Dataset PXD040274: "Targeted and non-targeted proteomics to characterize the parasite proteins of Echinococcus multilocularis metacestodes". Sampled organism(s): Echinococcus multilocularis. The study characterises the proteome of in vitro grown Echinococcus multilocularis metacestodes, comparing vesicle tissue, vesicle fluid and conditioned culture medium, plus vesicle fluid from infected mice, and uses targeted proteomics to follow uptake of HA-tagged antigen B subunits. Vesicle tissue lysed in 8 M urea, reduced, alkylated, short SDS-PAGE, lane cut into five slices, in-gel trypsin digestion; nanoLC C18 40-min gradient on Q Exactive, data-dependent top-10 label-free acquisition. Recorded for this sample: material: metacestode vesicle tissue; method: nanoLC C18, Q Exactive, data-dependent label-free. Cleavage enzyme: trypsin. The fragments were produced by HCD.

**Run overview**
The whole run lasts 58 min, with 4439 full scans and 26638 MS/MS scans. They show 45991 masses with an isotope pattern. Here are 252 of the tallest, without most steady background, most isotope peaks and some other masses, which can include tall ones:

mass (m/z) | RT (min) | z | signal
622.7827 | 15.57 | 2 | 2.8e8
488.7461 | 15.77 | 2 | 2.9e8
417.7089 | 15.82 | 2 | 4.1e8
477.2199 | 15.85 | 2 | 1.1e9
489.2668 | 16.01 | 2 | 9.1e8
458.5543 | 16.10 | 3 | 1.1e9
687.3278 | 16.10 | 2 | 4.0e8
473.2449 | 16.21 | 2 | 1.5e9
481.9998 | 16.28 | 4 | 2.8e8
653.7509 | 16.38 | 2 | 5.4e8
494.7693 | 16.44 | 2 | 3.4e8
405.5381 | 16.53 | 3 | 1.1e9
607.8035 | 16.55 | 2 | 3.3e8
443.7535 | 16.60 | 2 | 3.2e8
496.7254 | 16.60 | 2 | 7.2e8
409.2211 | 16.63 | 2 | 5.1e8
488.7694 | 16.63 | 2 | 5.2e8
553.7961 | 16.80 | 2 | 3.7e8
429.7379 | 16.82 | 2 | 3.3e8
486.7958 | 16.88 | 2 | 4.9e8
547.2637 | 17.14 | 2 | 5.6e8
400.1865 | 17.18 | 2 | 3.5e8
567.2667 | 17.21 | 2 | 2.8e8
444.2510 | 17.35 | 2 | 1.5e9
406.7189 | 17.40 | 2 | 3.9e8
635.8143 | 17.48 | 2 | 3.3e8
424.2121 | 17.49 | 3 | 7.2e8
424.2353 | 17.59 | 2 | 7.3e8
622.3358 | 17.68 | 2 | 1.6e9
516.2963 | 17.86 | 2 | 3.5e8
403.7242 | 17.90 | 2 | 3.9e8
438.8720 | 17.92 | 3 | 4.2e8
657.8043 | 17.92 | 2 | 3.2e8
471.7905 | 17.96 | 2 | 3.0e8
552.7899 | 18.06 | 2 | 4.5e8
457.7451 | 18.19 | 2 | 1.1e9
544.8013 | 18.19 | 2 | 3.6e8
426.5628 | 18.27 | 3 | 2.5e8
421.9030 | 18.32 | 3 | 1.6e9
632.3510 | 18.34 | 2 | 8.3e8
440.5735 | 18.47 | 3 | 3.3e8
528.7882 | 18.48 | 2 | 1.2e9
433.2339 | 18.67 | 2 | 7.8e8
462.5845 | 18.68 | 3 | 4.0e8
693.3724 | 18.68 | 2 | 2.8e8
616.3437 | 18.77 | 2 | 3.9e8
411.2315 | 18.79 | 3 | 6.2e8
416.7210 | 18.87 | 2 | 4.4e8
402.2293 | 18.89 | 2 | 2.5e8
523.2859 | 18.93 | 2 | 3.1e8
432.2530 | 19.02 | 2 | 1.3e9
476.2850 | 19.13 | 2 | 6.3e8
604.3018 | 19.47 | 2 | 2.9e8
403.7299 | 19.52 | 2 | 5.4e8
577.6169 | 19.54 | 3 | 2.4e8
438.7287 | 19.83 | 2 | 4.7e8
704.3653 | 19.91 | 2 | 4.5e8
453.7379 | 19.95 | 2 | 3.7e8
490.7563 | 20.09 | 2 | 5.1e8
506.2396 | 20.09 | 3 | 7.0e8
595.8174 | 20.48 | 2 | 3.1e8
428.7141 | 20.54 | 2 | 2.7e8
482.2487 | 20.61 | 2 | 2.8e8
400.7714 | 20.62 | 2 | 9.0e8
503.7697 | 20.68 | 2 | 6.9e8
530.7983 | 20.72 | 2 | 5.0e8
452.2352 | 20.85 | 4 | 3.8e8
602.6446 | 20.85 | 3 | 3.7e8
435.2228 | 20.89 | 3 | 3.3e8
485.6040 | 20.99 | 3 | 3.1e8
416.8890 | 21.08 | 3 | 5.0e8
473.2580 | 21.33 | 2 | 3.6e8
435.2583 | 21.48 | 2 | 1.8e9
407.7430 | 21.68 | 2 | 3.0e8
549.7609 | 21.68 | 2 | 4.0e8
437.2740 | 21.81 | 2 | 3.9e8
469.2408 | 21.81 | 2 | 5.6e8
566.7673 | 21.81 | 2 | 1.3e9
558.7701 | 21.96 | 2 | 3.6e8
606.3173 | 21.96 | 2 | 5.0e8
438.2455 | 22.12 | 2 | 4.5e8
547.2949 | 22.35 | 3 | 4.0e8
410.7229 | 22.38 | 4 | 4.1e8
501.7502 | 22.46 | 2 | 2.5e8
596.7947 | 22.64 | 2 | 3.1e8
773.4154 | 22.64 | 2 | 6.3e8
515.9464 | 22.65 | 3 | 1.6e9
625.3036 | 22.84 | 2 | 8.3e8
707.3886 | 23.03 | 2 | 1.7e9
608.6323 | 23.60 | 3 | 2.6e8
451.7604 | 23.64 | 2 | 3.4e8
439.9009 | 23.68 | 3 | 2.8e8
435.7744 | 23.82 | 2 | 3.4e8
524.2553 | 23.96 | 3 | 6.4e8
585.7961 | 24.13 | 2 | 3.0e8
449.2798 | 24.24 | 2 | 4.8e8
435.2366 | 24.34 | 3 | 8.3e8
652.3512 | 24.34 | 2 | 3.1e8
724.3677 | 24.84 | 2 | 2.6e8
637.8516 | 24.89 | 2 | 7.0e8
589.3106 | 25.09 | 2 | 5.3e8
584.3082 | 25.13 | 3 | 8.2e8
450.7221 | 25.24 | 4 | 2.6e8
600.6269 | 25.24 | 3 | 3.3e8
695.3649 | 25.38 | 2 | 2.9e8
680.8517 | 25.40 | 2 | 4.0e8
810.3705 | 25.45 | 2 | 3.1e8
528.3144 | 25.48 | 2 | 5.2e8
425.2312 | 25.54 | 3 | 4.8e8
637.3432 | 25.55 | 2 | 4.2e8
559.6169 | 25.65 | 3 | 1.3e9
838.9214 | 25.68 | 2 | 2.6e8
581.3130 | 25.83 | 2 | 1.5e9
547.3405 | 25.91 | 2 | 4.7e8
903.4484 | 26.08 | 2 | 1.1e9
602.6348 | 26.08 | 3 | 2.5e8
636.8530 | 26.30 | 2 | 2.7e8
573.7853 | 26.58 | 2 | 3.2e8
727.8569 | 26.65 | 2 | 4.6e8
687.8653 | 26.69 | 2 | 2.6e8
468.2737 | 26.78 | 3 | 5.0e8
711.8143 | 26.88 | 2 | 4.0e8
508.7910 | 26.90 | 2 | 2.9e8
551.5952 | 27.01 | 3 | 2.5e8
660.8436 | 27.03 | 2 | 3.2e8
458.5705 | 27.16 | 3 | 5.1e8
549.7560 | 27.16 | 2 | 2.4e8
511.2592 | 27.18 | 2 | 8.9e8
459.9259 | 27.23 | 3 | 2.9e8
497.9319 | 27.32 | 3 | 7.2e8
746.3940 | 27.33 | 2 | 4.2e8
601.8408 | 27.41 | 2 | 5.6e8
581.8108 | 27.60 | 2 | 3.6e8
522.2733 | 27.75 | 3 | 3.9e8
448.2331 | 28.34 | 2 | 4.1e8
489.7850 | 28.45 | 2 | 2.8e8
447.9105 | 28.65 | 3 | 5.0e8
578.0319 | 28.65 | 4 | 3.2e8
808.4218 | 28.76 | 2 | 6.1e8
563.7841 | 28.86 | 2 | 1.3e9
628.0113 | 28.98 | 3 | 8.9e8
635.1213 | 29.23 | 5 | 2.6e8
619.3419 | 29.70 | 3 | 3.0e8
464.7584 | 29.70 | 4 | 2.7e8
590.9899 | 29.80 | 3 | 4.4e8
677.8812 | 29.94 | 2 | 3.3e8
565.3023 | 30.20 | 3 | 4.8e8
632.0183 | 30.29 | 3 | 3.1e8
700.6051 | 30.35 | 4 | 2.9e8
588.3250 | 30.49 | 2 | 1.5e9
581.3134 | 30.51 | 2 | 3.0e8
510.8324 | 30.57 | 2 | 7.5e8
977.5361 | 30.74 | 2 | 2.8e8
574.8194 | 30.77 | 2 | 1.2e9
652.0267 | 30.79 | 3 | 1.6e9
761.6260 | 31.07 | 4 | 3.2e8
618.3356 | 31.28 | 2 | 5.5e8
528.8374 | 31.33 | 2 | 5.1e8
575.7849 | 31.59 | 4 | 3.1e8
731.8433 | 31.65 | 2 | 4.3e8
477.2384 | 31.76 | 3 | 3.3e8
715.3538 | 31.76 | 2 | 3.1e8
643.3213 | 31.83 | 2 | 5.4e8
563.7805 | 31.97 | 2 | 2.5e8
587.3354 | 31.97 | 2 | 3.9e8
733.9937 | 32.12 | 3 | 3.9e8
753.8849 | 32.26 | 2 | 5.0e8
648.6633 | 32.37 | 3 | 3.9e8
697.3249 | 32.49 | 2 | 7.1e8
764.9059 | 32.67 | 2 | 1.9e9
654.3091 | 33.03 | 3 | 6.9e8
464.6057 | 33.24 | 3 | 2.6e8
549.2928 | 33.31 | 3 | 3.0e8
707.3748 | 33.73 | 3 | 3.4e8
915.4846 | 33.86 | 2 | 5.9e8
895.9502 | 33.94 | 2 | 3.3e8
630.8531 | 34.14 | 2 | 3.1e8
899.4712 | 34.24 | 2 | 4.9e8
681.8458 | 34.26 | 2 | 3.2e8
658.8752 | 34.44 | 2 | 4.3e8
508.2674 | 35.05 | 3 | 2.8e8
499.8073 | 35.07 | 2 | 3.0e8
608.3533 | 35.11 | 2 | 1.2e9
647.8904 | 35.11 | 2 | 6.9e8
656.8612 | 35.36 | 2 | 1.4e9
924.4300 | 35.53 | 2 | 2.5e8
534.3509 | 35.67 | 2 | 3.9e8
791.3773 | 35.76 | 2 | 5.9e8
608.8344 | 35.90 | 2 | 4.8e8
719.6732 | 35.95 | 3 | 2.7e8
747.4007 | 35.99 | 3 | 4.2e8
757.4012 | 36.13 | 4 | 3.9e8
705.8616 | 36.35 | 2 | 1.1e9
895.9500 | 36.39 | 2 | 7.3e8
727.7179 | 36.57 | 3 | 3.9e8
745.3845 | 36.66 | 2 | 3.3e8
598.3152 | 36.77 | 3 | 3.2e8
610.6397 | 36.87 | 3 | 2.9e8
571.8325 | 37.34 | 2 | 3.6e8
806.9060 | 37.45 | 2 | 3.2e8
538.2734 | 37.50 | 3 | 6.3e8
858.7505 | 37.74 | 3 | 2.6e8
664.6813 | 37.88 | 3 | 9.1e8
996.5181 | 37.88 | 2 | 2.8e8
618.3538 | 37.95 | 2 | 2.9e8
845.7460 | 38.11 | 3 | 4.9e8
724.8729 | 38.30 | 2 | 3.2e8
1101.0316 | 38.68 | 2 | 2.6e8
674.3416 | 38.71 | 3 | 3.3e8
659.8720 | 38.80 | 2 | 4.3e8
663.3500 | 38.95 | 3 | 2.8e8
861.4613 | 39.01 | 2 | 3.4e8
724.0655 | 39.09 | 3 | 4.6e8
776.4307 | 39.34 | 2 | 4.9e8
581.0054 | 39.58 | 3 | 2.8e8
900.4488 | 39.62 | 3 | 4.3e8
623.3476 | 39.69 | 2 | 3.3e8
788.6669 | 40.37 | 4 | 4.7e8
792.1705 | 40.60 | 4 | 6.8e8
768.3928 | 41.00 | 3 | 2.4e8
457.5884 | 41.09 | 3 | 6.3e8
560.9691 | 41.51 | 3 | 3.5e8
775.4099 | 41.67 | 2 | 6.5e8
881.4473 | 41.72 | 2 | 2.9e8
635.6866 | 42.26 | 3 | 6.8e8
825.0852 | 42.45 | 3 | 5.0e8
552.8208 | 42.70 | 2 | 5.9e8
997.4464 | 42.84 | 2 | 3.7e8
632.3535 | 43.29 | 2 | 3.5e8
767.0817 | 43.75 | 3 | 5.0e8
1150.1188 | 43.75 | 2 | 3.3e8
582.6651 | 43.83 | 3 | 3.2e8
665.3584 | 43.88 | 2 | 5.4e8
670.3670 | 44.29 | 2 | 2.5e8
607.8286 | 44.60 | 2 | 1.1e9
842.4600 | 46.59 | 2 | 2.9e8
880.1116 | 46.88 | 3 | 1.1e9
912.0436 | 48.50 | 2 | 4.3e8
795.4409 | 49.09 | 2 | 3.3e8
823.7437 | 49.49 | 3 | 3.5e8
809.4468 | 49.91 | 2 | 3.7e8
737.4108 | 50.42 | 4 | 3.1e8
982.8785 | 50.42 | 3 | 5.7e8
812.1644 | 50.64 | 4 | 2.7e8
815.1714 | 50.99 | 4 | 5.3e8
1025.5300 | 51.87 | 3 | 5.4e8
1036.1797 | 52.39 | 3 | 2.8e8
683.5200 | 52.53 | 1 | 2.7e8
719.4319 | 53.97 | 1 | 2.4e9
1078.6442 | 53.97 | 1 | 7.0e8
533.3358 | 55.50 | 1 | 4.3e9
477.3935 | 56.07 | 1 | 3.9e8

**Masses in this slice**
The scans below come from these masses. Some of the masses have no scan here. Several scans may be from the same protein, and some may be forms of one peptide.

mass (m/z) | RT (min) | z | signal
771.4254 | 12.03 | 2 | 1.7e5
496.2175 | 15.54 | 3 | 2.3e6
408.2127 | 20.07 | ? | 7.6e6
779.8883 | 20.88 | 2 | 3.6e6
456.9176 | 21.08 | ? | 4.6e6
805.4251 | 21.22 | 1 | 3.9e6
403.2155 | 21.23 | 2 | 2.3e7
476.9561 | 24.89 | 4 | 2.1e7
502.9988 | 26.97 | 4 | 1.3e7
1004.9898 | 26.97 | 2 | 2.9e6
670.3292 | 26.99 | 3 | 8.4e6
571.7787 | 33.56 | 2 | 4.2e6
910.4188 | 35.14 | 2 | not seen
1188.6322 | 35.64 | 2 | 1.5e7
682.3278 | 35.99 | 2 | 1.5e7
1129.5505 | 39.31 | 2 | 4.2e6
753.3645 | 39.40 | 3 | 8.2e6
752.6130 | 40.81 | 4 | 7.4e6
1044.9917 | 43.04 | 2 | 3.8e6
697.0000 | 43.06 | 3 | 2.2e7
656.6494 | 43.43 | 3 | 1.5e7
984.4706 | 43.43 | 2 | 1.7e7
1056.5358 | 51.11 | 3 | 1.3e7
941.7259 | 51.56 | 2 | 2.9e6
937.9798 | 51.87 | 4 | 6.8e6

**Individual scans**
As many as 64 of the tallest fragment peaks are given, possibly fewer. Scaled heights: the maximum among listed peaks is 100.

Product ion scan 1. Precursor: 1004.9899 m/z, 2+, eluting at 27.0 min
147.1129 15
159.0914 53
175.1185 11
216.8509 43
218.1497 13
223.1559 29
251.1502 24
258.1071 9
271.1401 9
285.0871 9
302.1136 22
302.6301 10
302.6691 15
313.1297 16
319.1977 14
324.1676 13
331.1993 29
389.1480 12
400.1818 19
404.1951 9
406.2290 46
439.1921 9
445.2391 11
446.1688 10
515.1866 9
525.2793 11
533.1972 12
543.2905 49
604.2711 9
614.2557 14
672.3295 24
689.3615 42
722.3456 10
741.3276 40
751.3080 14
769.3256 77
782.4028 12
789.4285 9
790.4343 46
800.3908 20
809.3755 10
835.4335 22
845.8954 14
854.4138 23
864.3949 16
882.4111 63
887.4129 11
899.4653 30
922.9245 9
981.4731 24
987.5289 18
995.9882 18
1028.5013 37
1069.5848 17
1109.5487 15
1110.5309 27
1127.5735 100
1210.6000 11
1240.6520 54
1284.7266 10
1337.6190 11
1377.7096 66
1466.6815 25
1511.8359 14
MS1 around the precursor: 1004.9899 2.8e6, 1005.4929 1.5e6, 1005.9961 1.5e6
Match: GSWDSVHIVEVQEHSTAK (very strong, 99%)
From: F-actin-capping protein subunit beta (EmuJ_000772300, A0A068YA57)
Peak assignments:
y1: 147.1129
imm W: 159.0914
y2: 218.1497
internal HI-CO: 223.1559
internal HI: 251.1502
internal QE: 258.1071
internal WD: 302.1136
b3-H2O: 313.1297
y3: 319.1977
internal SVH: 324.1676
internal SWD: 389.1480
y4: 406.2290
internal DSVH: 439.1921
b4: 446.1688
b5-H2O: 515.1866
y5-H2O: 525.2793
b5: 533.1972
y5: 543.2905
b6-H2O: 614.2557
y6: 672.3295
y12++: 689.3615
a7: 741.3276
b7-H2O: 751.3080
b7: 769.3256
y14++: 782.4028
y7: 800.3908
b15++: 845.8954
a8: 854.4138
b8-H2O: 864.3949
b8: 882.4111
b16-H2O++: 887.4129
y8: 899.4653
b17-H2O++: 922.9245
b9: 981.4731
precursor-H2O++: 995.9882
y9: 1028.5013
y10-H2O: 1109.5487
b10: 1110.5309
y10: 1127.5735
y11: 1240.6520
y12: 1377.7096
b13: 1466.6815

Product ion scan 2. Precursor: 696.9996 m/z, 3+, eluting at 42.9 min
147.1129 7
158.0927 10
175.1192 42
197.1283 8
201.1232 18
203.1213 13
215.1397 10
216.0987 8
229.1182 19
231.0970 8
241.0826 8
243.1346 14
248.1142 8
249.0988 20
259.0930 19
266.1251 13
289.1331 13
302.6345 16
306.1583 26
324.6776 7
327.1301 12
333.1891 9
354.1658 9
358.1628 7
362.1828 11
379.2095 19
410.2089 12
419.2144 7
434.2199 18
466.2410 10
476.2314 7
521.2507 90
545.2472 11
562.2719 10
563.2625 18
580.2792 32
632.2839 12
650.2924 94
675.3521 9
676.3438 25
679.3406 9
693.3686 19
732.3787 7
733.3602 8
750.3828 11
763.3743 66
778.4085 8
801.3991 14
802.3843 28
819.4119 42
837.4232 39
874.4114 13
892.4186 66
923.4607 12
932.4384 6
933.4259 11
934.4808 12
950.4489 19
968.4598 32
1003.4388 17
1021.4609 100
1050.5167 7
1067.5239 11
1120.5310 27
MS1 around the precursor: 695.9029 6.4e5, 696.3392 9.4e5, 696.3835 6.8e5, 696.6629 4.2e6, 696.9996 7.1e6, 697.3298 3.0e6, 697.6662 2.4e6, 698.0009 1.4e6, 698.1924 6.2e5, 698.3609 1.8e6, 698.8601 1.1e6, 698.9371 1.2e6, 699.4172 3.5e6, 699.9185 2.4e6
Match: QHISNIGSMVEELESQMR as its M+1 isotope (very strong, 99%)
From: F-actin-capping protein subunit beta (EmuJ_000772300, A0A068YA57)
Peak assignments:
y1-NH3: 158.0927
y1: 175.1192
internal IS: 201.1232
internal EL-CO: 215.1397
internal SQ: 216.0987
internal VE: 229.1182
internal EE-CO: 231.0970
internal EE-H2O: 241.0826
internal EL: 243.1346
b2-H2O: 248.1142
b2-NH3: 249.0988
internal EE: 259.0930
b2: 266.1251
y2-NH3: 289.1331
y2: 306.1583
internal VEE: 358.1628
b3-NH3: 362.1828
b3: 379.2095
b8-H2O++: 410.2089
b8++: 419.2144
y3: 434.2199
b4: 466.2410
y4: 521.2507
b5-H2O: 562.2719
b5-NH3: 563.2625
b5: 580.2792
y5-H2O: 632.2839
y5: 650.2924
b6-H2O: 675.3521
b6-NH3: 676.3438
b6: 693.3686
b7-H2O: 732.3787
b7-NH3: 733.3602
b7: 750.3828
y6: 763.3743
b8-H2O: 819.4119
b8: 837.4232
y7-H2O: 874.4114
y7: 892.4186
b9-H2O: 950.4489
b9: 968.4598
y8: 1021.4609
b10: 1067.5239
y9: 1120.5310

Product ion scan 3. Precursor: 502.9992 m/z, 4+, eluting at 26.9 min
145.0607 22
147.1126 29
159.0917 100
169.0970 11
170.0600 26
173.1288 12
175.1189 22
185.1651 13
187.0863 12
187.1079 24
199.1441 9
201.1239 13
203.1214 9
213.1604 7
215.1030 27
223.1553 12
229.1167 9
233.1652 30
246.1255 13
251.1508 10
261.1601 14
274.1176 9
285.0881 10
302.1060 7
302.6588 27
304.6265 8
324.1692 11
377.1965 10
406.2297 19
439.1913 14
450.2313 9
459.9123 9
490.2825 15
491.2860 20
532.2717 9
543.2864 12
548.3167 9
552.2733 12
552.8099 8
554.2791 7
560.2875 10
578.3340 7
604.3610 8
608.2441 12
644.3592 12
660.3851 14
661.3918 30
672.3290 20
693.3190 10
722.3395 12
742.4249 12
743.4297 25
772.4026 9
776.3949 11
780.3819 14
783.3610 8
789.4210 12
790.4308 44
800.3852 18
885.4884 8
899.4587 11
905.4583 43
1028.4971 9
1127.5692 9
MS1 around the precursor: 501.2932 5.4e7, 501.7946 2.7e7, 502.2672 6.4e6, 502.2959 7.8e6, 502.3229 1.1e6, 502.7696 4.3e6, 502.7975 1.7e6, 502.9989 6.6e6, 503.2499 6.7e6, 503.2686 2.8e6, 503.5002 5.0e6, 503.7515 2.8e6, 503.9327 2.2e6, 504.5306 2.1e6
Same neutral mass as scan 1, at another charge and at about the same time. Recurring here: that scan's y1, y4, y5, y6, y7, y8, y9 and y10.
Match: GSWDSVHIVEVQEHSTAK (very strong, 99%)
From: F-actin-capping protein subunit beta (EmuJ_000772300, A0A068YA57)
Peak assignments:
b2: 145.0607
y1: 147.1126
imm W: 159.0917
y2-NH3: 201.1239
internal SVH: 324.1692
y4: 406.2297
internal DSVH: 439.1913
y8++: 450.2313
y12+++: 459.9123
y5: 543.2864
y15+++: 560.2875
y6: 672.3290
y7-NH3: 783.3610
y7: 800.3852
y8: 899.4587
y9: 1028.4971
y10: 1127.5692

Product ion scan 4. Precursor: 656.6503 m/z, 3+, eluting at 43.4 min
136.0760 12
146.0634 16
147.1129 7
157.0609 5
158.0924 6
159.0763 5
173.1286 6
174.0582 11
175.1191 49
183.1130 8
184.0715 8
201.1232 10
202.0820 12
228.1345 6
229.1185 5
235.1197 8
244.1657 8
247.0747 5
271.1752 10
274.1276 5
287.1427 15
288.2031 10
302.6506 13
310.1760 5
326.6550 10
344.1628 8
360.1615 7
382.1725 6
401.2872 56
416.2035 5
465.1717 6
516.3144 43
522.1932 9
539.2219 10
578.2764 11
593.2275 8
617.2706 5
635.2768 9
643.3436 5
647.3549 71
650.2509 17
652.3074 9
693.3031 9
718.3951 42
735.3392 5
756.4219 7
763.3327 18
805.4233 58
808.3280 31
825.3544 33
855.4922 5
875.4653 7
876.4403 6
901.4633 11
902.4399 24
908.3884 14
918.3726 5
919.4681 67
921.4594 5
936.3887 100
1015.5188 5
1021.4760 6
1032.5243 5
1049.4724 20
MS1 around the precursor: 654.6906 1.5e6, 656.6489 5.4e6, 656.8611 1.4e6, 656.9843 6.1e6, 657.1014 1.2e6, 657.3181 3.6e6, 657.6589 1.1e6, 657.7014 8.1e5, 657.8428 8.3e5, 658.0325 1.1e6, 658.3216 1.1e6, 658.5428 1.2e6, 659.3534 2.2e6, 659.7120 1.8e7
Match: (ac)-MLGPHDDQINSAMDLLR (very strong, 99%)
From: F-actin-capping protein subunit beta (EmuJ_000772300, A0A068YA57)
Peak assignments:
a1: 146.0634
y1-NH3: 158.0924
internal SA: 159.0763
b1: 174.0582
y1: 175.1191
internal NS-H2O: 184.0715
internal DL-CO: 201.1232
internal NS: 202.0820
internal IN: 228.1345
internal DL: 229.1185
internal PH: 235.1197
internal MD: 247.0747
y2-NH3: 271.1752
b2: 287.1427
y2: 288.2031
b3: 344.1628
internal MDL: 360.1615
y3: 401.2872
internal PHDD: 465.1717
y4: 516.3144
b5: 578.2764
internal PHDDQ: 593.2275
b11-NH3++: 617.2706
y5: 647.3549
b6: 693.3031
y6: 718.3951
y7: 805.4233
b7: 808.3280
y8-H2O: 901.4633
y8-NH3: 902.4399
a8: 908.3884
b8-H2O: 918.3726
y8: 919.4681
b8: 936.3887
y9-NH3: 1015.5188
a9: 1021.4760
b9: 1049.4724

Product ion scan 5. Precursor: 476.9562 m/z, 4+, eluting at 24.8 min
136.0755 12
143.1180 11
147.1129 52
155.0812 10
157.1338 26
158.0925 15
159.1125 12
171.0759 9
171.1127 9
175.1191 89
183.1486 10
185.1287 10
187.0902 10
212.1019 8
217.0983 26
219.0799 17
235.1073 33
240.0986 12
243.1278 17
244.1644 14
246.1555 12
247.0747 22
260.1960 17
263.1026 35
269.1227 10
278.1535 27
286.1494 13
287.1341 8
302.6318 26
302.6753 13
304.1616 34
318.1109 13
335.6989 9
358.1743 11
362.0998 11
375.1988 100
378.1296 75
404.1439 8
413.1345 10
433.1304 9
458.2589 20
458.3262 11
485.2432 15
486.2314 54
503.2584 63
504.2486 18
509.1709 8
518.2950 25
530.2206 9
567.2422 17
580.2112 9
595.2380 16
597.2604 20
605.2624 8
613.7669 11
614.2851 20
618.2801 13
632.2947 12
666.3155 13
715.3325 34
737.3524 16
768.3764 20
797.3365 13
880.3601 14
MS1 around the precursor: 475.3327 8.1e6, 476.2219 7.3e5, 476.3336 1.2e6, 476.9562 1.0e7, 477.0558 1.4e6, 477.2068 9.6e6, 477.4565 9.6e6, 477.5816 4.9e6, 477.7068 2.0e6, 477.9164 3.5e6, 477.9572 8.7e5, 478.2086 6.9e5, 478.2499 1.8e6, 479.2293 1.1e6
Match: unidentified

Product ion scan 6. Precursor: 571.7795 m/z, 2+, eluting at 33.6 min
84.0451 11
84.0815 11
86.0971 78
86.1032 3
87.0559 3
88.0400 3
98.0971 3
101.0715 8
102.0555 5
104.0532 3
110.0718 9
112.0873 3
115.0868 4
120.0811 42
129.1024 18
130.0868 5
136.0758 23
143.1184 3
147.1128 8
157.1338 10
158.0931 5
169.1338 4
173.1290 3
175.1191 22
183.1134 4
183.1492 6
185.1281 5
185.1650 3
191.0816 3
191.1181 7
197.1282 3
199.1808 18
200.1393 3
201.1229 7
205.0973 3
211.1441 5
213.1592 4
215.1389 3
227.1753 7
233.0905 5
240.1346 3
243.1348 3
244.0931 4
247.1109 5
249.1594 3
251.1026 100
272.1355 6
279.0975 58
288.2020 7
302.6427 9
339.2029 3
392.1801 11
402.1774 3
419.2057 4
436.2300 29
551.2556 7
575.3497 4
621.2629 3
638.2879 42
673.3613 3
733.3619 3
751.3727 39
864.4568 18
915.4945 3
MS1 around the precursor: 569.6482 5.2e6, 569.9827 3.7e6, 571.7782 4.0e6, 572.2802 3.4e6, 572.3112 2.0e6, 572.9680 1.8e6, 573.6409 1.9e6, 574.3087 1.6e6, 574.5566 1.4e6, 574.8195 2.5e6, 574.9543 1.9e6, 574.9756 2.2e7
Match: DYLLSDFNR (very strong, 99%)
From: F-actin-capping protein subunit beta (EmuJ_000772300, A0A068YA57)
Peak assignments:
imm L/I: 86.0971
imm N: 87.0559
a1: 88.0400
imm R-NH3: 112.0873
imm F: 120.0811
imm Y: 136.0758
y1-NH3: 158.0931
internal LS-CO: 173.1290
y1: 175.1191
internal LS-H2O: 183.1134
internal LL-CO: 199.1808
internal LS: 201.1229
internal LL: 227.1753
a2: 251.1026
y2-NH3: 272.1355
b2: 279.0975
b3: 392.1801
y3-NH3: 419.2057
y3: 436.2300
y4: 551.2556
y5-NH3: 621.2629
y5: 638.2879
y6-H2O: 733.3619
y6: 751.3727
y7: 864.4568

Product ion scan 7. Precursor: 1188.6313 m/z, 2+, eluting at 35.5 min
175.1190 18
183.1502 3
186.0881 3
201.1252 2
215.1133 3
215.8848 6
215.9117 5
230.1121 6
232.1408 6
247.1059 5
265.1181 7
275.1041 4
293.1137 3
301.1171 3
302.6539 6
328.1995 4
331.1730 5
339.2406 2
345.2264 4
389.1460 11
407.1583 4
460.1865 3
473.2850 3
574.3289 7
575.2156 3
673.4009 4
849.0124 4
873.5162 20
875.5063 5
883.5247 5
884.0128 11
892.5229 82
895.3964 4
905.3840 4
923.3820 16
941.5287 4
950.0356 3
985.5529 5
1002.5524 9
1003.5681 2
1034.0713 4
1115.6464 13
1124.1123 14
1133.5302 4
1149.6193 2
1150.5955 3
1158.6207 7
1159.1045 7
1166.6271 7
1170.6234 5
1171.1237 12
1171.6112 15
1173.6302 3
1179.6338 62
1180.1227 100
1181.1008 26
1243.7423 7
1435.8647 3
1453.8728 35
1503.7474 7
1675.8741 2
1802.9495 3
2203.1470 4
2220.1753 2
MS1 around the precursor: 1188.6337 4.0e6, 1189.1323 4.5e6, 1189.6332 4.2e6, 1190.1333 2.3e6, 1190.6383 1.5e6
Match: no confident match

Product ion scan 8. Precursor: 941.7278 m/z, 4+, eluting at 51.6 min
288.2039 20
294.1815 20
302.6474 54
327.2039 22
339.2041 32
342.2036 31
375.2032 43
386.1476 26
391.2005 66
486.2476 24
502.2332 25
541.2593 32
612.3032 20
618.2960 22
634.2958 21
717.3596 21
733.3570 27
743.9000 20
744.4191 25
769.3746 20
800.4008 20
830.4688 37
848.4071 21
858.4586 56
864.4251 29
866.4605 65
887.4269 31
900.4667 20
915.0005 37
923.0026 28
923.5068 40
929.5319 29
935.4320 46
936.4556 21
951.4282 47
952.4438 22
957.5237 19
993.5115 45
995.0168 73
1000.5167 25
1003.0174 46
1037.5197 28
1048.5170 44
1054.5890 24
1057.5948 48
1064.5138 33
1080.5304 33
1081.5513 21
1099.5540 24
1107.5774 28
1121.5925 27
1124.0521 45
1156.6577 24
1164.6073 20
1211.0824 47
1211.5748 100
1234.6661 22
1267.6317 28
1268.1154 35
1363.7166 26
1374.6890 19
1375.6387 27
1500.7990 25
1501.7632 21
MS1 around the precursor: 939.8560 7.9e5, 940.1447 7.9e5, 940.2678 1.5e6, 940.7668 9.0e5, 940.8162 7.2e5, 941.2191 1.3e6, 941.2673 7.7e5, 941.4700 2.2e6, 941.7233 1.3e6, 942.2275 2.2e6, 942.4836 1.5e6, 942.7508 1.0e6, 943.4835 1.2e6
Match: MPPQKLEHVLQSVLDIC(cam)PQISDAVLSMVDQPM(ox)K as its M+1 isotope (weak, 50%); M(ox)PPQKLEHVLQSVLDIC(cam)PQISDAVLSMVDQPMK as its M+1 isotope (very weak, 25%); MPPQKLEHVLQSVLDIC(cam)PQISDAVLSM(ox)VDQPMK as its M+1 isotope (very weak, 10%)
The site of the modification is ambiguous.
From: F-actin-capping protein subunit beta (EmuJ_000772300, A0A068YA57)
Peak assignments, taking the likeliest candidate:
y3-CH4SO: 327.2039
internal PQI: 339.2041
internal LDI: 342.2036
internal C(cam)PQ: 386.1476
y3: 391.2005
y4-NH3: 502.2332
internal PQISD: 541.2593
internal PQISDA: 612.3032
y5: 634.2958
y6: 733.3570
y7-CH4SO: 800.4008
b15++: 858.4586
y8-CH4SO: 887.4269
b24+++: 900.4667
b16++: 915.0005
y8: 951.4282
b17++: 995.0168
y9-CH4SO: 1000.5167
y9: 1064.5138
b19++: 1107.5774

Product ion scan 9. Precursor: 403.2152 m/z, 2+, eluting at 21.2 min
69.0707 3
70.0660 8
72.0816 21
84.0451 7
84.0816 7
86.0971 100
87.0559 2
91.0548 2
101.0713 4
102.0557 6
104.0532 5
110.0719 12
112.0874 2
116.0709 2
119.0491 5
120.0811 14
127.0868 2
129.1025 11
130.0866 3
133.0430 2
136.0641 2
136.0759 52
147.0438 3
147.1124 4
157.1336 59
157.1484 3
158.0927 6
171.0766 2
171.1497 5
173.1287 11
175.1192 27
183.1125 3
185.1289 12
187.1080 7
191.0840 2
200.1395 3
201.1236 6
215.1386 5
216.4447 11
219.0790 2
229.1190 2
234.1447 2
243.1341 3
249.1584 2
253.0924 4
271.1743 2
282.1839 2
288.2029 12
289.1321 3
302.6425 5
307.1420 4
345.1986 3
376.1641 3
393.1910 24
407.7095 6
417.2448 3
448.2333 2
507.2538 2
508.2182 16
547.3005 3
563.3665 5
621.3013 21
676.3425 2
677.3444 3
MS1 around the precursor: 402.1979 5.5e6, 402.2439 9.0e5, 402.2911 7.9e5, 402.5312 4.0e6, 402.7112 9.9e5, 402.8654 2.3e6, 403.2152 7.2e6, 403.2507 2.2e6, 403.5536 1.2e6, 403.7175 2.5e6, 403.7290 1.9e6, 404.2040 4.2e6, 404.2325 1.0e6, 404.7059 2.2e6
Match: AIIDSMR (very strong, 98%)
From: F-actin-capping protein subunit beta (EmuJ_000772300, A0A068YA57)
Peak assignments:
imm L/I: 86.0971
imm M: 104.0532
imm R-NH3: 112.0874
a2: 157.1336
y1-NH3: 158.0927
y1: 175.1192
b2: 185.1289
internal SM-CO: 191.0840
internal ID-CO: 201.1236
internal SM: 219.0790
internal ID: 229.1190
y2-NH3: 289.1321
y5-NH3++: 302.6425
y3-NH3: 376.1641
y3: 393.1910
y4: 508.2182
y5: 621.3013

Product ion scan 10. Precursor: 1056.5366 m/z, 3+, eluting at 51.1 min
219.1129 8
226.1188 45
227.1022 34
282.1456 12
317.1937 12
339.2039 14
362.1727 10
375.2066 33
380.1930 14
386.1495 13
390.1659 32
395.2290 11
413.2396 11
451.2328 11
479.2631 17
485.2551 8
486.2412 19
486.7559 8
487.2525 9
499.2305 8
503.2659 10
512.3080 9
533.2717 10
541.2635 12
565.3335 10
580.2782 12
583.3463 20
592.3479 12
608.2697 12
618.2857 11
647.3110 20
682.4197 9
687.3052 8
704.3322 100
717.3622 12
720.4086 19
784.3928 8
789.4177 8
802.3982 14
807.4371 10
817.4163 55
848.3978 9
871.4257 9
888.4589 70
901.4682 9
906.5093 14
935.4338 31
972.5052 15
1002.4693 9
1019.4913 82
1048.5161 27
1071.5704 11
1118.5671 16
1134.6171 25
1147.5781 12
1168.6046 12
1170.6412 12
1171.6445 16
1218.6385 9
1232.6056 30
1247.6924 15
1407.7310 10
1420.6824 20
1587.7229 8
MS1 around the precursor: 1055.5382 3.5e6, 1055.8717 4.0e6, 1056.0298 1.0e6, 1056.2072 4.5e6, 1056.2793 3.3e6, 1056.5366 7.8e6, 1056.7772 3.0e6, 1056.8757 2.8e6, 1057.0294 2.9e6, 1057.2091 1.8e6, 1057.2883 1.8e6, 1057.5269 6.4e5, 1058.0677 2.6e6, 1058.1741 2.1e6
Match: LEHVLQSVLDIC(cam)PQ(deam)ISDAVLSMVDQPMK as its M+1 isotope (weak, 60%); LEHVLQSVLDIC(cam)PQISDAVLSMVDQPMK as its M+2 isotope (very weak, 30%)
Deamidation and a 13C precursor both add about 1 Da.
From: F-actin-capping protein subunit beta (EmuJ_000772300, A0A068YA57)
Peak assignments, taking the likeliest candidate:
y3: 375.2066
b3: 380.1930
b4: 479.2631
y4-H2O: 485.2551
y4-NH3: 486.2412
y4: 503.2659
b5: 592.3479
y5: 618.2857
y6: 717.3622
b6: 720.4086
b7-H2O: 789.4177
b7: 807.4371
b14++: 817.4163
y7: 848.3978
y16-H2O++: 871.4257
b8: 906.5093
y8: 935.4338
y9: 1048.5161
b10: 1134.6171
y10: 1147.5781
b11: 1247.6924
b12: 1407.7310
y13: 1420.6824

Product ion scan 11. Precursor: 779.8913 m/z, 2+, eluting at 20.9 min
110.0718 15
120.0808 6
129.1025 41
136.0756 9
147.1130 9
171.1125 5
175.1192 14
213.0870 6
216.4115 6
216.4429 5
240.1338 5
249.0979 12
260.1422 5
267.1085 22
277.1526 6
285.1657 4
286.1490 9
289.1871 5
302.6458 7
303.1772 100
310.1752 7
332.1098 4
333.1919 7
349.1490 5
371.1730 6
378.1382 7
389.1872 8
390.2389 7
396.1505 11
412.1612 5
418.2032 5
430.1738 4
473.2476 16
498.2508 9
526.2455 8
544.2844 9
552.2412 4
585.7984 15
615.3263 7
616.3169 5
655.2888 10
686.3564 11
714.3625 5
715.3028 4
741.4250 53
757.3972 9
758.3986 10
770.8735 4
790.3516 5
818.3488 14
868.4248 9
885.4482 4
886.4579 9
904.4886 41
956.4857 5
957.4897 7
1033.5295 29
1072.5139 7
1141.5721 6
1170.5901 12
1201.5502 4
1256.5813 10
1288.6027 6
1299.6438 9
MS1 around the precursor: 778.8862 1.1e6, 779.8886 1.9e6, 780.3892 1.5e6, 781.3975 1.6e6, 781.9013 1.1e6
Match: MKEHEYPLIDQR (very strong, 99%)
From: F-actin-capping protein subunit beta (EmuJ_000772300, A0A068YA57)
Peak assignments:
imm H: 110.0718
imm Y: 136.0756
y1: 175.1192
internal EH-H2O: 249.0979
b2: 260.1422
internal EH: 267.1085
y2-H2O: 285.1657
y2-NH3: 286.1490
y2: 303.1772
b3-H2O: 371.1730
internal EHE-H2O: 378.1382
b3: 389.1872
internal EHE: 396.1505
internal HEY-H2O: 412.1612
y3: 418.2032
internal HEY: 430.1738
a4: 498.2508
b4: 526.2455
y9++: 585.7984
b5: 655.2888
y11++: 714.3625
y6: 741.4250
precursor-H2O++: 770.8735
a6: 790.3516
b6: 818.3488
y7: 904.4886
y8: 1033.5295
b9: 1141.5721
y9: 1170.5901
y10: 1299.6438
Likely co-fragmented peptide: IGVSEDAQAAAAPGGSR [z=2] - b2 171.1125, y5 473.2476, y6 544.2844, y8 686.3564, y9 757.3972, y10 885.4482, y11 956.4857

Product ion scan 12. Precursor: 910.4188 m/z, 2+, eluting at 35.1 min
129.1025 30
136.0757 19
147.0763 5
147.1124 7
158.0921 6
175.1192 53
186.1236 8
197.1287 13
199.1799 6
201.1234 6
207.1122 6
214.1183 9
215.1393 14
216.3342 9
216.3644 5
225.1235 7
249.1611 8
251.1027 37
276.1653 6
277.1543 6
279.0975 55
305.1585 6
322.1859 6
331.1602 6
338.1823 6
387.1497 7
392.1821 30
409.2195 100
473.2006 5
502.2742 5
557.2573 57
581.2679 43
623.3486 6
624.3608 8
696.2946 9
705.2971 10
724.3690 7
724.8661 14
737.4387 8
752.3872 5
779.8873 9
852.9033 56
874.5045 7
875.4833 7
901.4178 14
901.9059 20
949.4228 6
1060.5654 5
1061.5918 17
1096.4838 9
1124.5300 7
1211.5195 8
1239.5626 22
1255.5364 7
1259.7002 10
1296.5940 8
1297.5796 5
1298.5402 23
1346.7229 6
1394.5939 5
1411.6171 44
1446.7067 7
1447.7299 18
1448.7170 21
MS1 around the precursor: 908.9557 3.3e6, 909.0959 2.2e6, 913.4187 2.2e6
Against scan 6, this peptide measures about 677.28 Da heavier. The peaks in common include scan 6's b2, b3 and y1.
Match: DYLLSDFNRDGDSFR (very strong, 99%)
From: F-actin-capping protein subunit beta (EmuJ_000772300, A0A068YA57)
Peak assignments:
imm Y: 136.0757
y1-NH3: 158.0921
y1: 175.1192
internal LS: 201.1234
internal YL-CO: 249.1611
a2: 251.1027
internal YL: 277.1543
b2: 279.0975
y2-NH3: 305.1585
y2: 322.1859
b3: 392.1821
y3: 409.2195
y9++: 557.2573
y5: 581.2679
y6: 696.2946
y14++: 852.9033
precursor-H2O++: 901.4178
precursor-NH3++: 901.9059
y9-NH3: 1096.4838
b9: 1124.5300
b10: 1239.5626
b11: 1296.5940
y11-NH3: 1298.5402
b12-NH3: 1394.5939
b12: 1411.6171

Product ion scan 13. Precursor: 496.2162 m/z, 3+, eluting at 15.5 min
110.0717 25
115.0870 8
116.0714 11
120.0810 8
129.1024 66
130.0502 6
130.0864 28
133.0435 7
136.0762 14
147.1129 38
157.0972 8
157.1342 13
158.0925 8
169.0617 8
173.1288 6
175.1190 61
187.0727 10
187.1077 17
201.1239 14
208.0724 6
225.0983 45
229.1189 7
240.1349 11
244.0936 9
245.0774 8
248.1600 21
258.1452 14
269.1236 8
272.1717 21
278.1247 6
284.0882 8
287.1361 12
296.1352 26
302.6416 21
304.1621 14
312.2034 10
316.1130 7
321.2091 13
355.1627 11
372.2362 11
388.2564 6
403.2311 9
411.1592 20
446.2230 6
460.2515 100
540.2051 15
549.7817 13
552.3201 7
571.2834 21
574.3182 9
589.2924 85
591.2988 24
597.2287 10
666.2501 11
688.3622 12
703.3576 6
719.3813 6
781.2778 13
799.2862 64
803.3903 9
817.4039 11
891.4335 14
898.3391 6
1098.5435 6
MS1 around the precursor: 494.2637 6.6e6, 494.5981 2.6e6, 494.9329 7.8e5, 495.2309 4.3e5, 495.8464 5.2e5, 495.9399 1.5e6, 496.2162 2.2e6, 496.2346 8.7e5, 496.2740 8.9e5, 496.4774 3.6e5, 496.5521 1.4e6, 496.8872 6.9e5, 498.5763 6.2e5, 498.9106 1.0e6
Match: SHADEGSDVEGVER (strong, 90%)
From: Prokaryotic membrane lipoprotein lipid (EmuJ_000316400, A0A068XV88)
Peak assignments:
imm H: 110.0717
internal GV-CO: 129.1024
internal GV: 157.0972
y1-NH3: 158.0925
y1: 175.1190
internal AD: 187.0727
internal VE-CO: 201.1239
b2: 225.0983
internal VE: 229.1189
internal DE: 245.0774
b3-H2O: 278.1247
y2-NH3: 287.1361
b3: 296.1352
y2: 304.1621
internal ADE: 316.1130
y3: 403.2311
b4: 411.1592
y4: 460.2515
b5: 540.2051
y5-H2O: 571.2834
y5: 589.2924
b6: 597.2287
b7-H2O: 666.2501
y6: 688.3622
b8-H2O: 781.2778
b8: 799.2862
y7: 803.3903

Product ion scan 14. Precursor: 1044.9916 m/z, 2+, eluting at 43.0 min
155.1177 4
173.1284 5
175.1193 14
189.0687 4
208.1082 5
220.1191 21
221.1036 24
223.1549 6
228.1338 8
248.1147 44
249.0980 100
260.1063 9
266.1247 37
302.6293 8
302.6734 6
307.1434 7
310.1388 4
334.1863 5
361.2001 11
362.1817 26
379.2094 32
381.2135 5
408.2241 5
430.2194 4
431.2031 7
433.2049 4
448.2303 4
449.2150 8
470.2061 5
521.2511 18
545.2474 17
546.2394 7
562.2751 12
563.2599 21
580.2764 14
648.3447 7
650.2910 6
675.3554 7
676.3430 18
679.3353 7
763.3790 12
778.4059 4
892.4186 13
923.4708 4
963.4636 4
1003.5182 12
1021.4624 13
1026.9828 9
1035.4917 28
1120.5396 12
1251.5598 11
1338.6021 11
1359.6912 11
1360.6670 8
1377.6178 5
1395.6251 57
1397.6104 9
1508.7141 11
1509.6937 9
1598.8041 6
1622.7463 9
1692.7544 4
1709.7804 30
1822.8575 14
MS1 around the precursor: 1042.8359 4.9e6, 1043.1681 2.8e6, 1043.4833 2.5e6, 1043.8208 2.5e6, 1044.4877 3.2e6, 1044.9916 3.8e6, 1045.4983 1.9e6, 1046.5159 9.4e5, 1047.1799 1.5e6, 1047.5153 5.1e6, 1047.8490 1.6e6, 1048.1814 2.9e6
Match: QHISNIGSMVEELESQMR as its M+1 isotope (strong, 90%)
From: F-actin-capping protein subunit beta (EmuJ_000772300, A0A068YA57)
Peak assignments:
y1: 175.1193
internal NI: 228.1338
b2-H2O: 248.1147
b2-NH3: 249.0980
internal QM: 260.1063
b2: 266.1247
b3-H2O: 361.2001
b3-NH3: 362.1817
b3: 379.2094
b4-H2O: 448.2303
b4-NH3: 449.2150
y4: 521.2511
b5-H2O: 562.2751
b5-NH3: 563.2599
b5: 580.2764
y5: 650.2910
b6-H2O: 675.3554
b6-NH3: 676.3430
y6: 763.3790
y7: 892.4186
y8: 1021.4624
precursor-H2O++: 1035.4917
y9: 1120.5396
y10: 1251.5598
y11: 1338.6021
y12-H2O: 1377.6178
y12: 1395.6251
y13: 1508.7141
y14: 1622.7463
y15-NH3: 1692.7544
y15: 1709.7804
y16: 1822.8575

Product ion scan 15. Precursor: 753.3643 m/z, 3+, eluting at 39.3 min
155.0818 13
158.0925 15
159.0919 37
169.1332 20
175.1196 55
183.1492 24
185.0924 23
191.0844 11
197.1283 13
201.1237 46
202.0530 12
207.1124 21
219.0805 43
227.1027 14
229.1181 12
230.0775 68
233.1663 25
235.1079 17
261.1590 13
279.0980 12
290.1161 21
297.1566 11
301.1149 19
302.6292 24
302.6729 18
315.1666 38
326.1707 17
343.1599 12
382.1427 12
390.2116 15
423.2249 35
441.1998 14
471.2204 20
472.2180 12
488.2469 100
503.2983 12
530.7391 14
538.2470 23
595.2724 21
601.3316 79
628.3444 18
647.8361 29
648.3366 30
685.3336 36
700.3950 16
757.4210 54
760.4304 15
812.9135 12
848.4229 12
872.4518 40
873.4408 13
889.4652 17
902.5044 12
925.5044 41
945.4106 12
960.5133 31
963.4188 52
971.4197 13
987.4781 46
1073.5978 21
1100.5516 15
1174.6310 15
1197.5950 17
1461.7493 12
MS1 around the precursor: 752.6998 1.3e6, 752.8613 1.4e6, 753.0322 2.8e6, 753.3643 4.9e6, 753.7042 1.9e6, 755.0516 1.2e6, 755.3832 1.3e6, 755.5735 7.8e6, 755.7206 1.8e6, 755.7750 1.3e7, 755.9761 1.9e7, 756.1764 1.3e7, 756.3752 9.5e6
Match: SPWTNVYDPPLDDGVLPSER as its M+1 isotope (very strong, 99%)
From: F-actin-capping protein subunit beta (EmuJ_000772300, A0A068YA57)
Peak assignments:
y1-NH3: 158.0925
imm W: 159.0919
y1: 175.1196
b2: 185.0924
internal LD-CO: 201.1237
internal LD: 229.1181
internal YD: 279.0980
internal TNV-H2O: 297.1566
internal TNV: 315.1666
internal PLD: 326.1707
internal DPPL: 423.2249
internal PLDD: 441.1998
y4-NH3: 471.2204
b4: 472.2180
y4: 488.2469
internal PPLDDG: 595.2724
y5: 601.3316
y12++: 647.8361
y12++ isotope: 648.3366
b6: 685.3336
y6: 700.3950
y7: 757.4210
y8: 872.4518
b8-H2O: 945.4106
b8: 963.4188
y9: 987.4781
y10: 1100.5516
y11: 1197.5950

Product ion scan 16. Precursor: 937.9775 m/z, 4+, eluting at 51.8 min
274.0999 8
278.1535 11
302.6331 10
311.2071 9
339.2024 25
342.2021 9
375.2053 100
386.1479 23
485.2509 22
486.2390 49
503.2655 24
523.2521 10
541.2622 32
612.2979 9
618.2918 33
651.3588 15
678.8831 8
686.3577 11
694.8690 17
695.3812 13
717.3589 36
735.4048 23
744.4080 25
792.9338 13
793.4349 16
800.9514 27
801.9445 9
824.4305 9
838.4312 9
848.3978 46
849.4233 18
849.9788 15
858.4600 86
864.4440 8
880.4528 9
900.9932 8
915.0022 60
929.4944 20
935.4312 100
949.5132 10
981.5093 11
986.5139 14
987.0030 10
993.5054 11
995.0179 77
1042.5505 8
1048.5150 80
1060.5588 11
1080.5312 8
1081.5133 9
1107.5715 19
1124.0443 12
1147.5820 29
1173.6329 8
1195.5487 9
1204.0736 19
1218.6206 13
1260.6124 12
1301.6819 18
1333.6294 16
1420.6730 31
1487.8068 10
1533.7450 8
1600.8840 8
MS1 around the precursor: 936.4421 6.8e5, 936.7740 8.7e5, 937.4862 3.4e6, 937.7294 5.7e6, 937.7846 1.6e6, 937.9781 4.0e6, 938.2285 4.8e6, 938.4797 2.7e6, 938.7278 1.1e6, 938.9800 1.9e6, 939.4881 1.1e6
Match: MPPQKLEHVLQSVLDIC(cam)PQISDAVLSMVDQPMK as its M+2 isotope (strong, 95%); MPPQKLEHVLQSVLDIC(cam)PQ(deam)ISDAVLSMVDQPMK as its M+1 isotope (very weak, 5%)
Deamidation and a 13C precursor both add about 1 Da.
From: F-actin-capping protein subunit beta (EmuJ_000772300, A0A068YA57)
Peak assignments, taking the likeliest candidate:
y2: 278.1535
internal PQI: 339.2024
internal LDI: 342.2021
y3: 375.2053
internal C(cam)PQ: 386.1479
y4-H2O: 485.2509
y4-NH3: 486.2390
y4: 503.2655
internal PQISD: 541.2622
internal PQISDA: 612.2979
y5: 618.2918
b11++: 651.3588
b12-NH3++: 686.3577
b12++: 694.8690
b6: 695.3812
y6: 717.3589
b13-H2O++: 735.4048
b13++: 744.4080
b14++: 800.9514
b7: 824.4305
y7: 848.3978
b15++: 858.4600
y31++++: 880.4528
b16++: 915.0022
y8: 935.4312
b17-NH3++: 986.5139
b17++: 995.0179
b9-H2O: 1042.5505
y9: 1048.5150
b9: 1060.5588
b19++: 1107.5715
y10: 1147.5820
b10: 1173.6329
y11: 1218.6206
y13: 1420.6730
b13: 1487.8068
y14: 1533.7450
b14: 1600.8840

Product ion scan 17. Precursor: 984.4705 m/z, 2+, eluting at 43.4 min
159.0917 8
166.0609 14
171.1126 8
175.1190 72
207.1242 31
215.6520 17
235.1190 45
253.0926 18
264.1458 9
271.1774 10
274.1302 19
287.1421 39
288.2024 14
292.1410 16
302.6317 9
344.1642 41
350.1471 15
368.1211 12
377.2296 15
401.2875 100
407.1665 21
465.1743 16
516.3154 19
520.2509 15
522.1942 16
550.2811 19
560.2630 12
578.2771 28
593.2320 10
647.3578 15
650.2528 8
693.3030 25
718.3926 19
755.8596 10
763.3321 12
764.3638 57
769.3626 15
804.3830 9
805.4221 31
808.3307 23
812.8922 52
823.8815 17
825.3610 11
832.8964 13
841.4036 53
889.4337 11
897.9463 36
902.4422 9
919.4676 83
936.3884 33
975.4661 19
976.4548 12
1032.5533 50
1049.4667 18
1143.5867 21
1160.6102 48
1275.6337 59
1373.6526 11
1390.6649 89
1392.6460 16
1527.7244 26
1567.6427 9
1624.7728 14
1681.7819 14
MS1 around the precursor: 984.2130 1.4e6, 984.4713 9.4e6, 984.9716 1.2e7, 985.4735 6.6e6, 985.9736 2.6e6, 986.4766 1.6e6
Same neutral mass as scan 4, in a different charge state and at about the same time. Shared peaks include that scan's y1, y2, y3, y4, y5, y6, y7 and y8.
Match: (ac)-MLGPHDDQINSAMDLLR (very strong, 99%)
From: F-actin-capping protein subunit beta (EmuJ_000772300, A0A068YA57)
Peak assignments:
internal LG: 171.1126
y1: 175.1190
internal PH-CO: 207.1242
internal PH: 235.1190
internal HD: 253.0926
y2-NH3: 271.1774
b2: 287.1421
y2: 288.2024
internal GPH: 292.1410
b3: 344.1642
internal PHD: 350.1471
internal HDD: 368.1211
y3: 401.2875
internal GPHD: 407.1665
internal PHDD: 465.1743
y4: 516.3154
a5: 550.2811
b5-H2O: 560.2630
b5: 578.2771
internal PHDDQ: 593.2320
y5: 647.3578
b6: 693.3030
y6: 718.3926
y13-NH3++: 755.8596
y13++: 764.3638
y14-NH3++: 804.3830
y7: 805.4221
b7: 808.3307
y14++: 812.8922
y15-NH3++: 832.8964
y15++: 841.4036
y16-NH3++: 889.4337
y16++: 897.9463
y8-NH3: 902.4422
y8: 919.4676
b8: 936.3884
precursor-H2O++: 975.4661
y9: 1032.5533
b9: 1049.4667
y10-NH3: 1143.5867
y10: 1160.6102
y11: 1275.6337
y12-NH3: 1373.6526
y12: 1390.6649
y13: 1527.7244
b14: 1567.6427
y14: 1624.7728
y15: 1681.7819

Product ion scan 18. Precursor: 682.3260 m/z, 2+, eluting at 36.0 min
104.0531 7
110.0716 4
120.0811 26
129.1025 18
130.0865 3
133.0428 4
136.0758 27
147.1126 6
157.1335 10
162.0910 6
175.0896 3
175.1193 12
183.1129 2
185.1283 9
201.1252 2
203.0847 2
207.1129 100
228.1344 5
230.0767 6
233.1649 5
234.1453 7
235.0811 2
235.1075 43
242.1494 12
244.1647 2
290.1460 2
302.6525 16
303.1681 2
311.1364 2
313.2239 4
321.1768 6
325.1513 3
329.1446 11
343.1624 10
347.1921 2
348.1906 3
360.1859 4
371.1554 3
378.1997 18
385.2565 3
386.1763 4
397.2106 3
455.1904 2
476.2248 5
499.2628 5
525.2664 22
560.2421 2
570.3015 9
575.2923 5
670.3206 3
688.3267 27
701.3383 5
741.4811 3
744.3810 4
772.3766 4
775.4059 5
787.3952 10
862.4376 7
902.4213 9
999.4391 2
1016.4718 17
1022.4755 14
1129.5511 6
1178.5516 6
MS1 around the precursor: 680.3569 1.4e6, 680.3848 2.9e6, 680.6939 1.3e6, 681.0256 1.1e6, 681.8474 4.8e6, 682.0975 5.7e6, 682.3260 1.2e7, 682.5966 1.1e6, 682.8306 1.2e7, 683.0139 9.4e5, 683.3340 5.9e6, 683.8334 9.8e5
Match: SFLNDVYFGSSK (strong, 90%)
From: F-actin-capping protein subunit beta (EmuJ_000772300, A0A068YA57)
Peak assignments:
imm F: 120.0811
y1-H2O: 129.1025
y1-NH3: 130.0865
imm Y: 136.0758
y1: 147.1126
a2: 207.1129
internal LN: 228.1344
internal ND: 230.0767
y2: 234.1453
b2: 235.1075
y3-H2O: 303.1681
internal YF: 311.1364
y3: 321.1768
internal NDV: 329.1446
internal LND: 343.1624
b3: 348.1906
y4-H2O: 360.1859
y4: 378.1997
internal YFGS: 455.1904
y5: 525.2664
b5-NH3: 560.2421
y6-H2O: 670.3206
y6: 688.3267
y7: 787.3952
y8: 902.4213
y9-NH3: 999.4391
y9: 1016.4718
y10: 1129.5511
Likely co-fragmented peptide: ALGVC(cam)SSLVWDR [z=2] - y1 175.1193, b2 185.1283, b3 242.1494, y2 290.1460, y3 476.2248, y4 575.2923, y6 775.4059, y7 862.4376, y8 1022.4755

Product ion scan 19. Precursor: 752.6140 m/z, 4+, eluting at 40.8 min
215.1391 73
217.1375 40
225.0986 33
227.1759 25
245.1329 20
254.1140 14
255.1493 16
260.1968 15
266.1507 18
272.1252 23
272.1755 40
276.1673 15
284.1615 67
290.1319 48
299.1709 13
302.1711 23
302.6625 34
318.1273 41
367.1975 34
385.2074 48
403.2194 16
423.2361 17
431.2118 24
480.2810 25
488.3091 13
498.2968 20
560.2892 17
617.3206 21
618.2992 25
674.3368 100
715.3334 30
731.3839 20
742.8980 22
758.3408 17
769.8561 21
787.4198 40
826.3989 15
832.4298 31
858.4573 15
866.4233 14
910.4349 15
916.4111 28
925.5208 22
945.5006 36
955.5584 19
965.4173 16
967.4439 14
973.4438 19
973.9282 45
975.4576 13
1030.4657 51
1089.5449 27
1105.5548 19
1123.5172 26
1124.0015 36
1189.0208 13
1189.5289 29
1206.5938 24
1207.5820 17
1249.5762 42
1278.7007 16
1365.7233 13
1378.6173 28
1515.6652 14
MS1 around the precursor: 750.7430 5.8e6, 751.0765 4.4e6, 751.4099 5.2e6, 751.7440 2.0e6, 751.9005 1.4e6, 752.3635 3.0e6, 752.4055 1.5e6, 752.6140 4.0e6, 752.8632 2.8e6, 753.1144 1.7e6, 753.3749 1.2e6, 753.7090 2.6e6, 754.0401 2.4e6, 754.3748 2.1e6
Match: LTSTIIMWIDTNTHEC(cam)GSSALGGHFTR as its M+2 isotope (very strong, 99%)
From: F-actin-capping protein subunit beta (EmuJ_000772300, A0A068YA57)
Peak assignments:
b2: 215.1391
internal IM-CO: 217.1375
internal II: 227.1759
internal IM: 245.1329
y2: 276.1673
b3-H2O: 284.1615
internal MW-CO: 290.1319
internal ALGG: 299.1709
b3: 302.1711
internal MW: 318.1273
b4-H2O: 385.2074
b4: 403.2194
y3: 423.2361
internal IMW: 431.2118
b5-H2O: 498.2968
y4: 560.2892
y5: 617.3206
y6: 674.3368
y14++: 758.3408
y7: 787.4198
y8: 858.4573
y17++: 916.4111
y18-NH3++: 965.4173
y18++: 973.9282
y19++: 1030.4657
y11: 1089.5449
y21++: 1189.0208
y21++ isotope: 1189.5289
y12: 1249.5762
y13: 1378.6173
y14: 1515.6652

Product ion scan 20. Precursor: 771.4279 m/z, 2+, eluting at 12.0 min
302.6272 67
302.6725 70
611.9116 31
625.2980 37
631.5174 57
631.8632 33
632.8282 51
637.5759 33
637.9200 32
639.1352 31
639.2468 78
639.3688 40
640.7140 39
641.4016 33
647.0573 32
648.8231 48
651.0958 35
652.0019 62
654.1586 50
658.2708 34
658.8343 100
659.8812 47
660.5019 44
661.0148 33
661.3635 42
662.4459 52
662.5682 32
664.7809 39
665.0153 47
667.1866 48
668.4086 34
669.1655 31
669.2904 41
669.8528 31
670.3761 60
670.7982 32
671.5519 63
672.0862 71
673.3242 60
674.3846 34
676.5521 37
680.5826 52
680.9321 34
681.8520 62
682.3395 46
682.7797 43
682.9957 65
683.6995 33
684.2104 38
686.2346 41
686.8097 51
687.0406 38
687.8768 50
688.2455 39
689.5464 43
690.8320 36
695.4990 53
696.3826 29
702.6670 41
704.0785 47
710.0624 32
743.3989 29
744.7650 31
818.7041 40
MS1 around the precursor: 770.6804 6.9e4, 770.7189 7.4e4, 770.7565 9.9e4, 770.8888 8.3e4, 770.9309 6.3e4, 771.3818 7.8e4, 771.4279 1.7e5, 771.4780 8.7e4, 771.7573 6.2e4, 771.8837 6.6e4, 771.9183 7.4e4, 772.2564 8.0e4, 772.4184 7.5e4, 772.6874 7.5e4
Match: no confident match

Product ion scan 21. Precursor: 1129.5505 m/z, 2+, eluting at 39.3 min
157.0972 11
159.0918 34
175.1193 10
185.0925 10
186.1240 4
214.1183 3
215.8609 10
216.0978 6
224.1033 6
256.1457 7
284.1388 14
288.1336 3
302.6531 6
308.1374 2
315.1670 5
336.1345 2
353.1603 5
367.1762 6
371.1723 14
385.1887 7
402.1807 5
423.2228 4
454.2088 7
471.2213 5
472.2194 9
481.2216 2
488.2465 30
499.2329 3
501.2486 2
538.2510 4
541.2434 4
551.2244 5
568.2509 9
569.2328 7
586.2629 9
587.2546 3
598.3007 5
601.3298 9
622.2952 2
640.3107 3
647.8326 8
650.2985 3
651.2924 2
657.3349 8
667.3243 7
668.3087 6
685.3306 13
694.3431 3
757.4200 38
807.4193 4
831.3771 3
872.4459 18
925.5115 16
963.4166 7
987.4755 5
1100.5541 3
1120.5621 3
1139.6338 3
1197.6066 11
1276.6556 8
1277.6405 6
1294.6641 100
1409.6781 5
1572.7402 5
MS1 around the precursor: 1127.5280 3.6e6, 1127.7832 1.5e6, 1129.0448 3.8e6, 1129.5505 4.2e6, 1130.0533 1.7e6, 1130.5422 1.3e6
Match: SPWTNVYDPPLDDGVLPSER as its M+1 isotope (strong, 90%)
From: F-actin-capping protein subunit beta (EmuJ_000772300, A0A068YA57)
Peak assignments:
a2: 157.0972
imm W: 159.0918
y1: 175.1193
b2: 185.0925
internal NV-CO: 186.1240
internal NV: 214.1183
internal TN: 216.0978
internal PW-CO: 256.1457
internal PW: 284.1388
internal WT: 288.1336
internal TNV: 315.1670
b3-H2O: 353.1603
internal PWT-H2O: 367.1762
b3: 371.1723
internal PWT: 385.1887
internal DPPL: 423.2228
b4-H2O: 454.2088
y4-NH3: 471.2213
b4: 472.2194
y4: 488.2465
internal PWTN: 499.2329
internal WTNV: 501.2486
internal PPLDD: 538.2510
b5-H2O: 568.2509
b5-NH3: 569.2328
b5: 586.2629
internal PWTNV: 598.3007
y5: 601.3298
y12++: 647.8326
a6: 657.3349
b6-H2O: 667.3243
b6-NH3: 668.3087
b6: 685.3306
y7: 757.4200
b7-NH3: 831.3771
y8: 872.4459
b8: 963.4166
y9: 987.4755
y10: 1100.5541
y11: 1197.6066
y12-H2O: 1276.6556
y12-NH3: 1277.6405
y12: 1294.6641
y13: 1409.6781
y14: 1572.7402

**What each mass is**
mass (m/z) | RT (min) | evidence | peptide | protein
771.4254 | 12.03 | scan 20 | unassigned | -
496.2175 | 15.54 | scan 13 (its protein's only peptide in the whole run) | SHADEGSDVEGVER | Prokaryotic membrane lipoprotein lipid (A0A068XV88) (rests on one peptide)
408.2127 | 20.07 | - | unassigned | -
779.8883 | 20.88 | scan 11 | MKEHEYPLIDQR | F-actin-capping protein subunit beta (A0A068YA57)
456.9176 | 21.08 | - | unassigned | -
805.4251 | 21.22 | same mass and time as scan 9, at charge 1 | AIIDSMR | F-actin-capping protein subunit beta (A0A068YA57)
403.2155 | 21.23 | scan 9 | AIIDSMR | F-actin-capping protein subunit beta (A0A068YA57)
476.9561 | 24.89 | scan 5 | unassigned | -
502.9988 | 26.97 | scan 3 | GSWDSVHIVEVQEHSTAK | F-actin-capping protein subunit beta (A0A068YA57)
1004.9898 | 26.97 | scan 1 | GSWDSVHIVEVQEHSTAK | F-actin-capping protein subunit beta (A0A068YA57)
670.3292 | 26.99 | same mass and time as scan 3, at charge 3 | GSWDSVHIVEVQEHSTAK | F-actin-capping protein subunit beta (A0A068YA57)
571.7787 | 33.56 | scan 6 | DYLLSDFNR | F-actin-capping protein subunit beta (A0A068YA57)
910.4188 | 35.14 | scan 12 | DYLLSDFNRDGDSFR | F-actin-capping protein subunit beta (A0A068YA57)
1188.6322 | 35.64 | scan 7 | unassigned | -
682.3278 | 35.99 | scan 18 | SFLNDVYFGSSK | F-actin-capping protein subunit beta (A0A068YA57)
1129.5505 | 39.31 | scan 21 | SPWTNVYDPPLDDGVLPSER as its M+1 isotope | F-actin-capping protein subunit beta (A0A068YA57)
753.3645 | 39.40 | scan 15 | SPWTNVYDPPLDDGVLPSER as its M+1 isotope | F-actin-capping protein subunit beta (A0A068YA57)
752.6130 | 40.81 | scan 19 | LTSTIIMWIDTNTHEC(cam)GSSALGGHFTR as its M+2 isotope | F-actin-capping protein subunit beta (A0A068YA57)
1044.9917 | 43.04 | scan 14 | QHISNIGSMVEELESQMR as its M+1 isotope | F-actin-capping protein subunit beta (A0A068YA57)
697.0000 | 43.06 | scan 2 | QHISNIGSMVEELESQMR as its M+1 isotope | F-actin-capping protein subunit beta (A0A068YA57)
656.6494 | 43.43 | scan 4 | (ac)-MLGPHDDQINSAMDLLR | F-actin-capping protein subunit beta (A0A068YA57)
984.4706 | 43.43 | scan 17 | (ac)-MLGPHDDQINSAMDLLR | F-actin-capping protein subunit beta (A0A068YA57)
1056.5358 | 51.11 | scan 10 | LEHVLQSVLDIC(cam)PQ(deam)ISDAVLSMVDQPMK as its M+1 isotope (uncertain) | F-actin-capping protein subunit beta (A0A068YA57)
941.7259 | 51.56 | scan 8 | MPPQKLEHVLQSVLDIC(cam)PQISDAVLSMVDQPM(ox)K as its M+1 isotope (site uncertain) | F-actin-capping protein subunit beta (A0A068YA57)
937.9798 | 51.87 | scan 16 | MPPQKLEHVLQSVLDIC(cam)PQISDAVLSMVDQPMK as its M+2 isotope | F-actin-capping protein subunit beta (A0A068YA57)

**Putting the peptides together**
- Scans 1, 2, 3, 4, 6, 8, 9, 10, 11, 12, 14, 15, 16, 17, 18, 19 and 21: 12 peptides of F-actin-capping protein subunit beta (EmuJ_000772300, A0A068YA57). These scans cover residues 1-17, 19-51, 61-95, 148-165 and 171-246 of its 273 residues.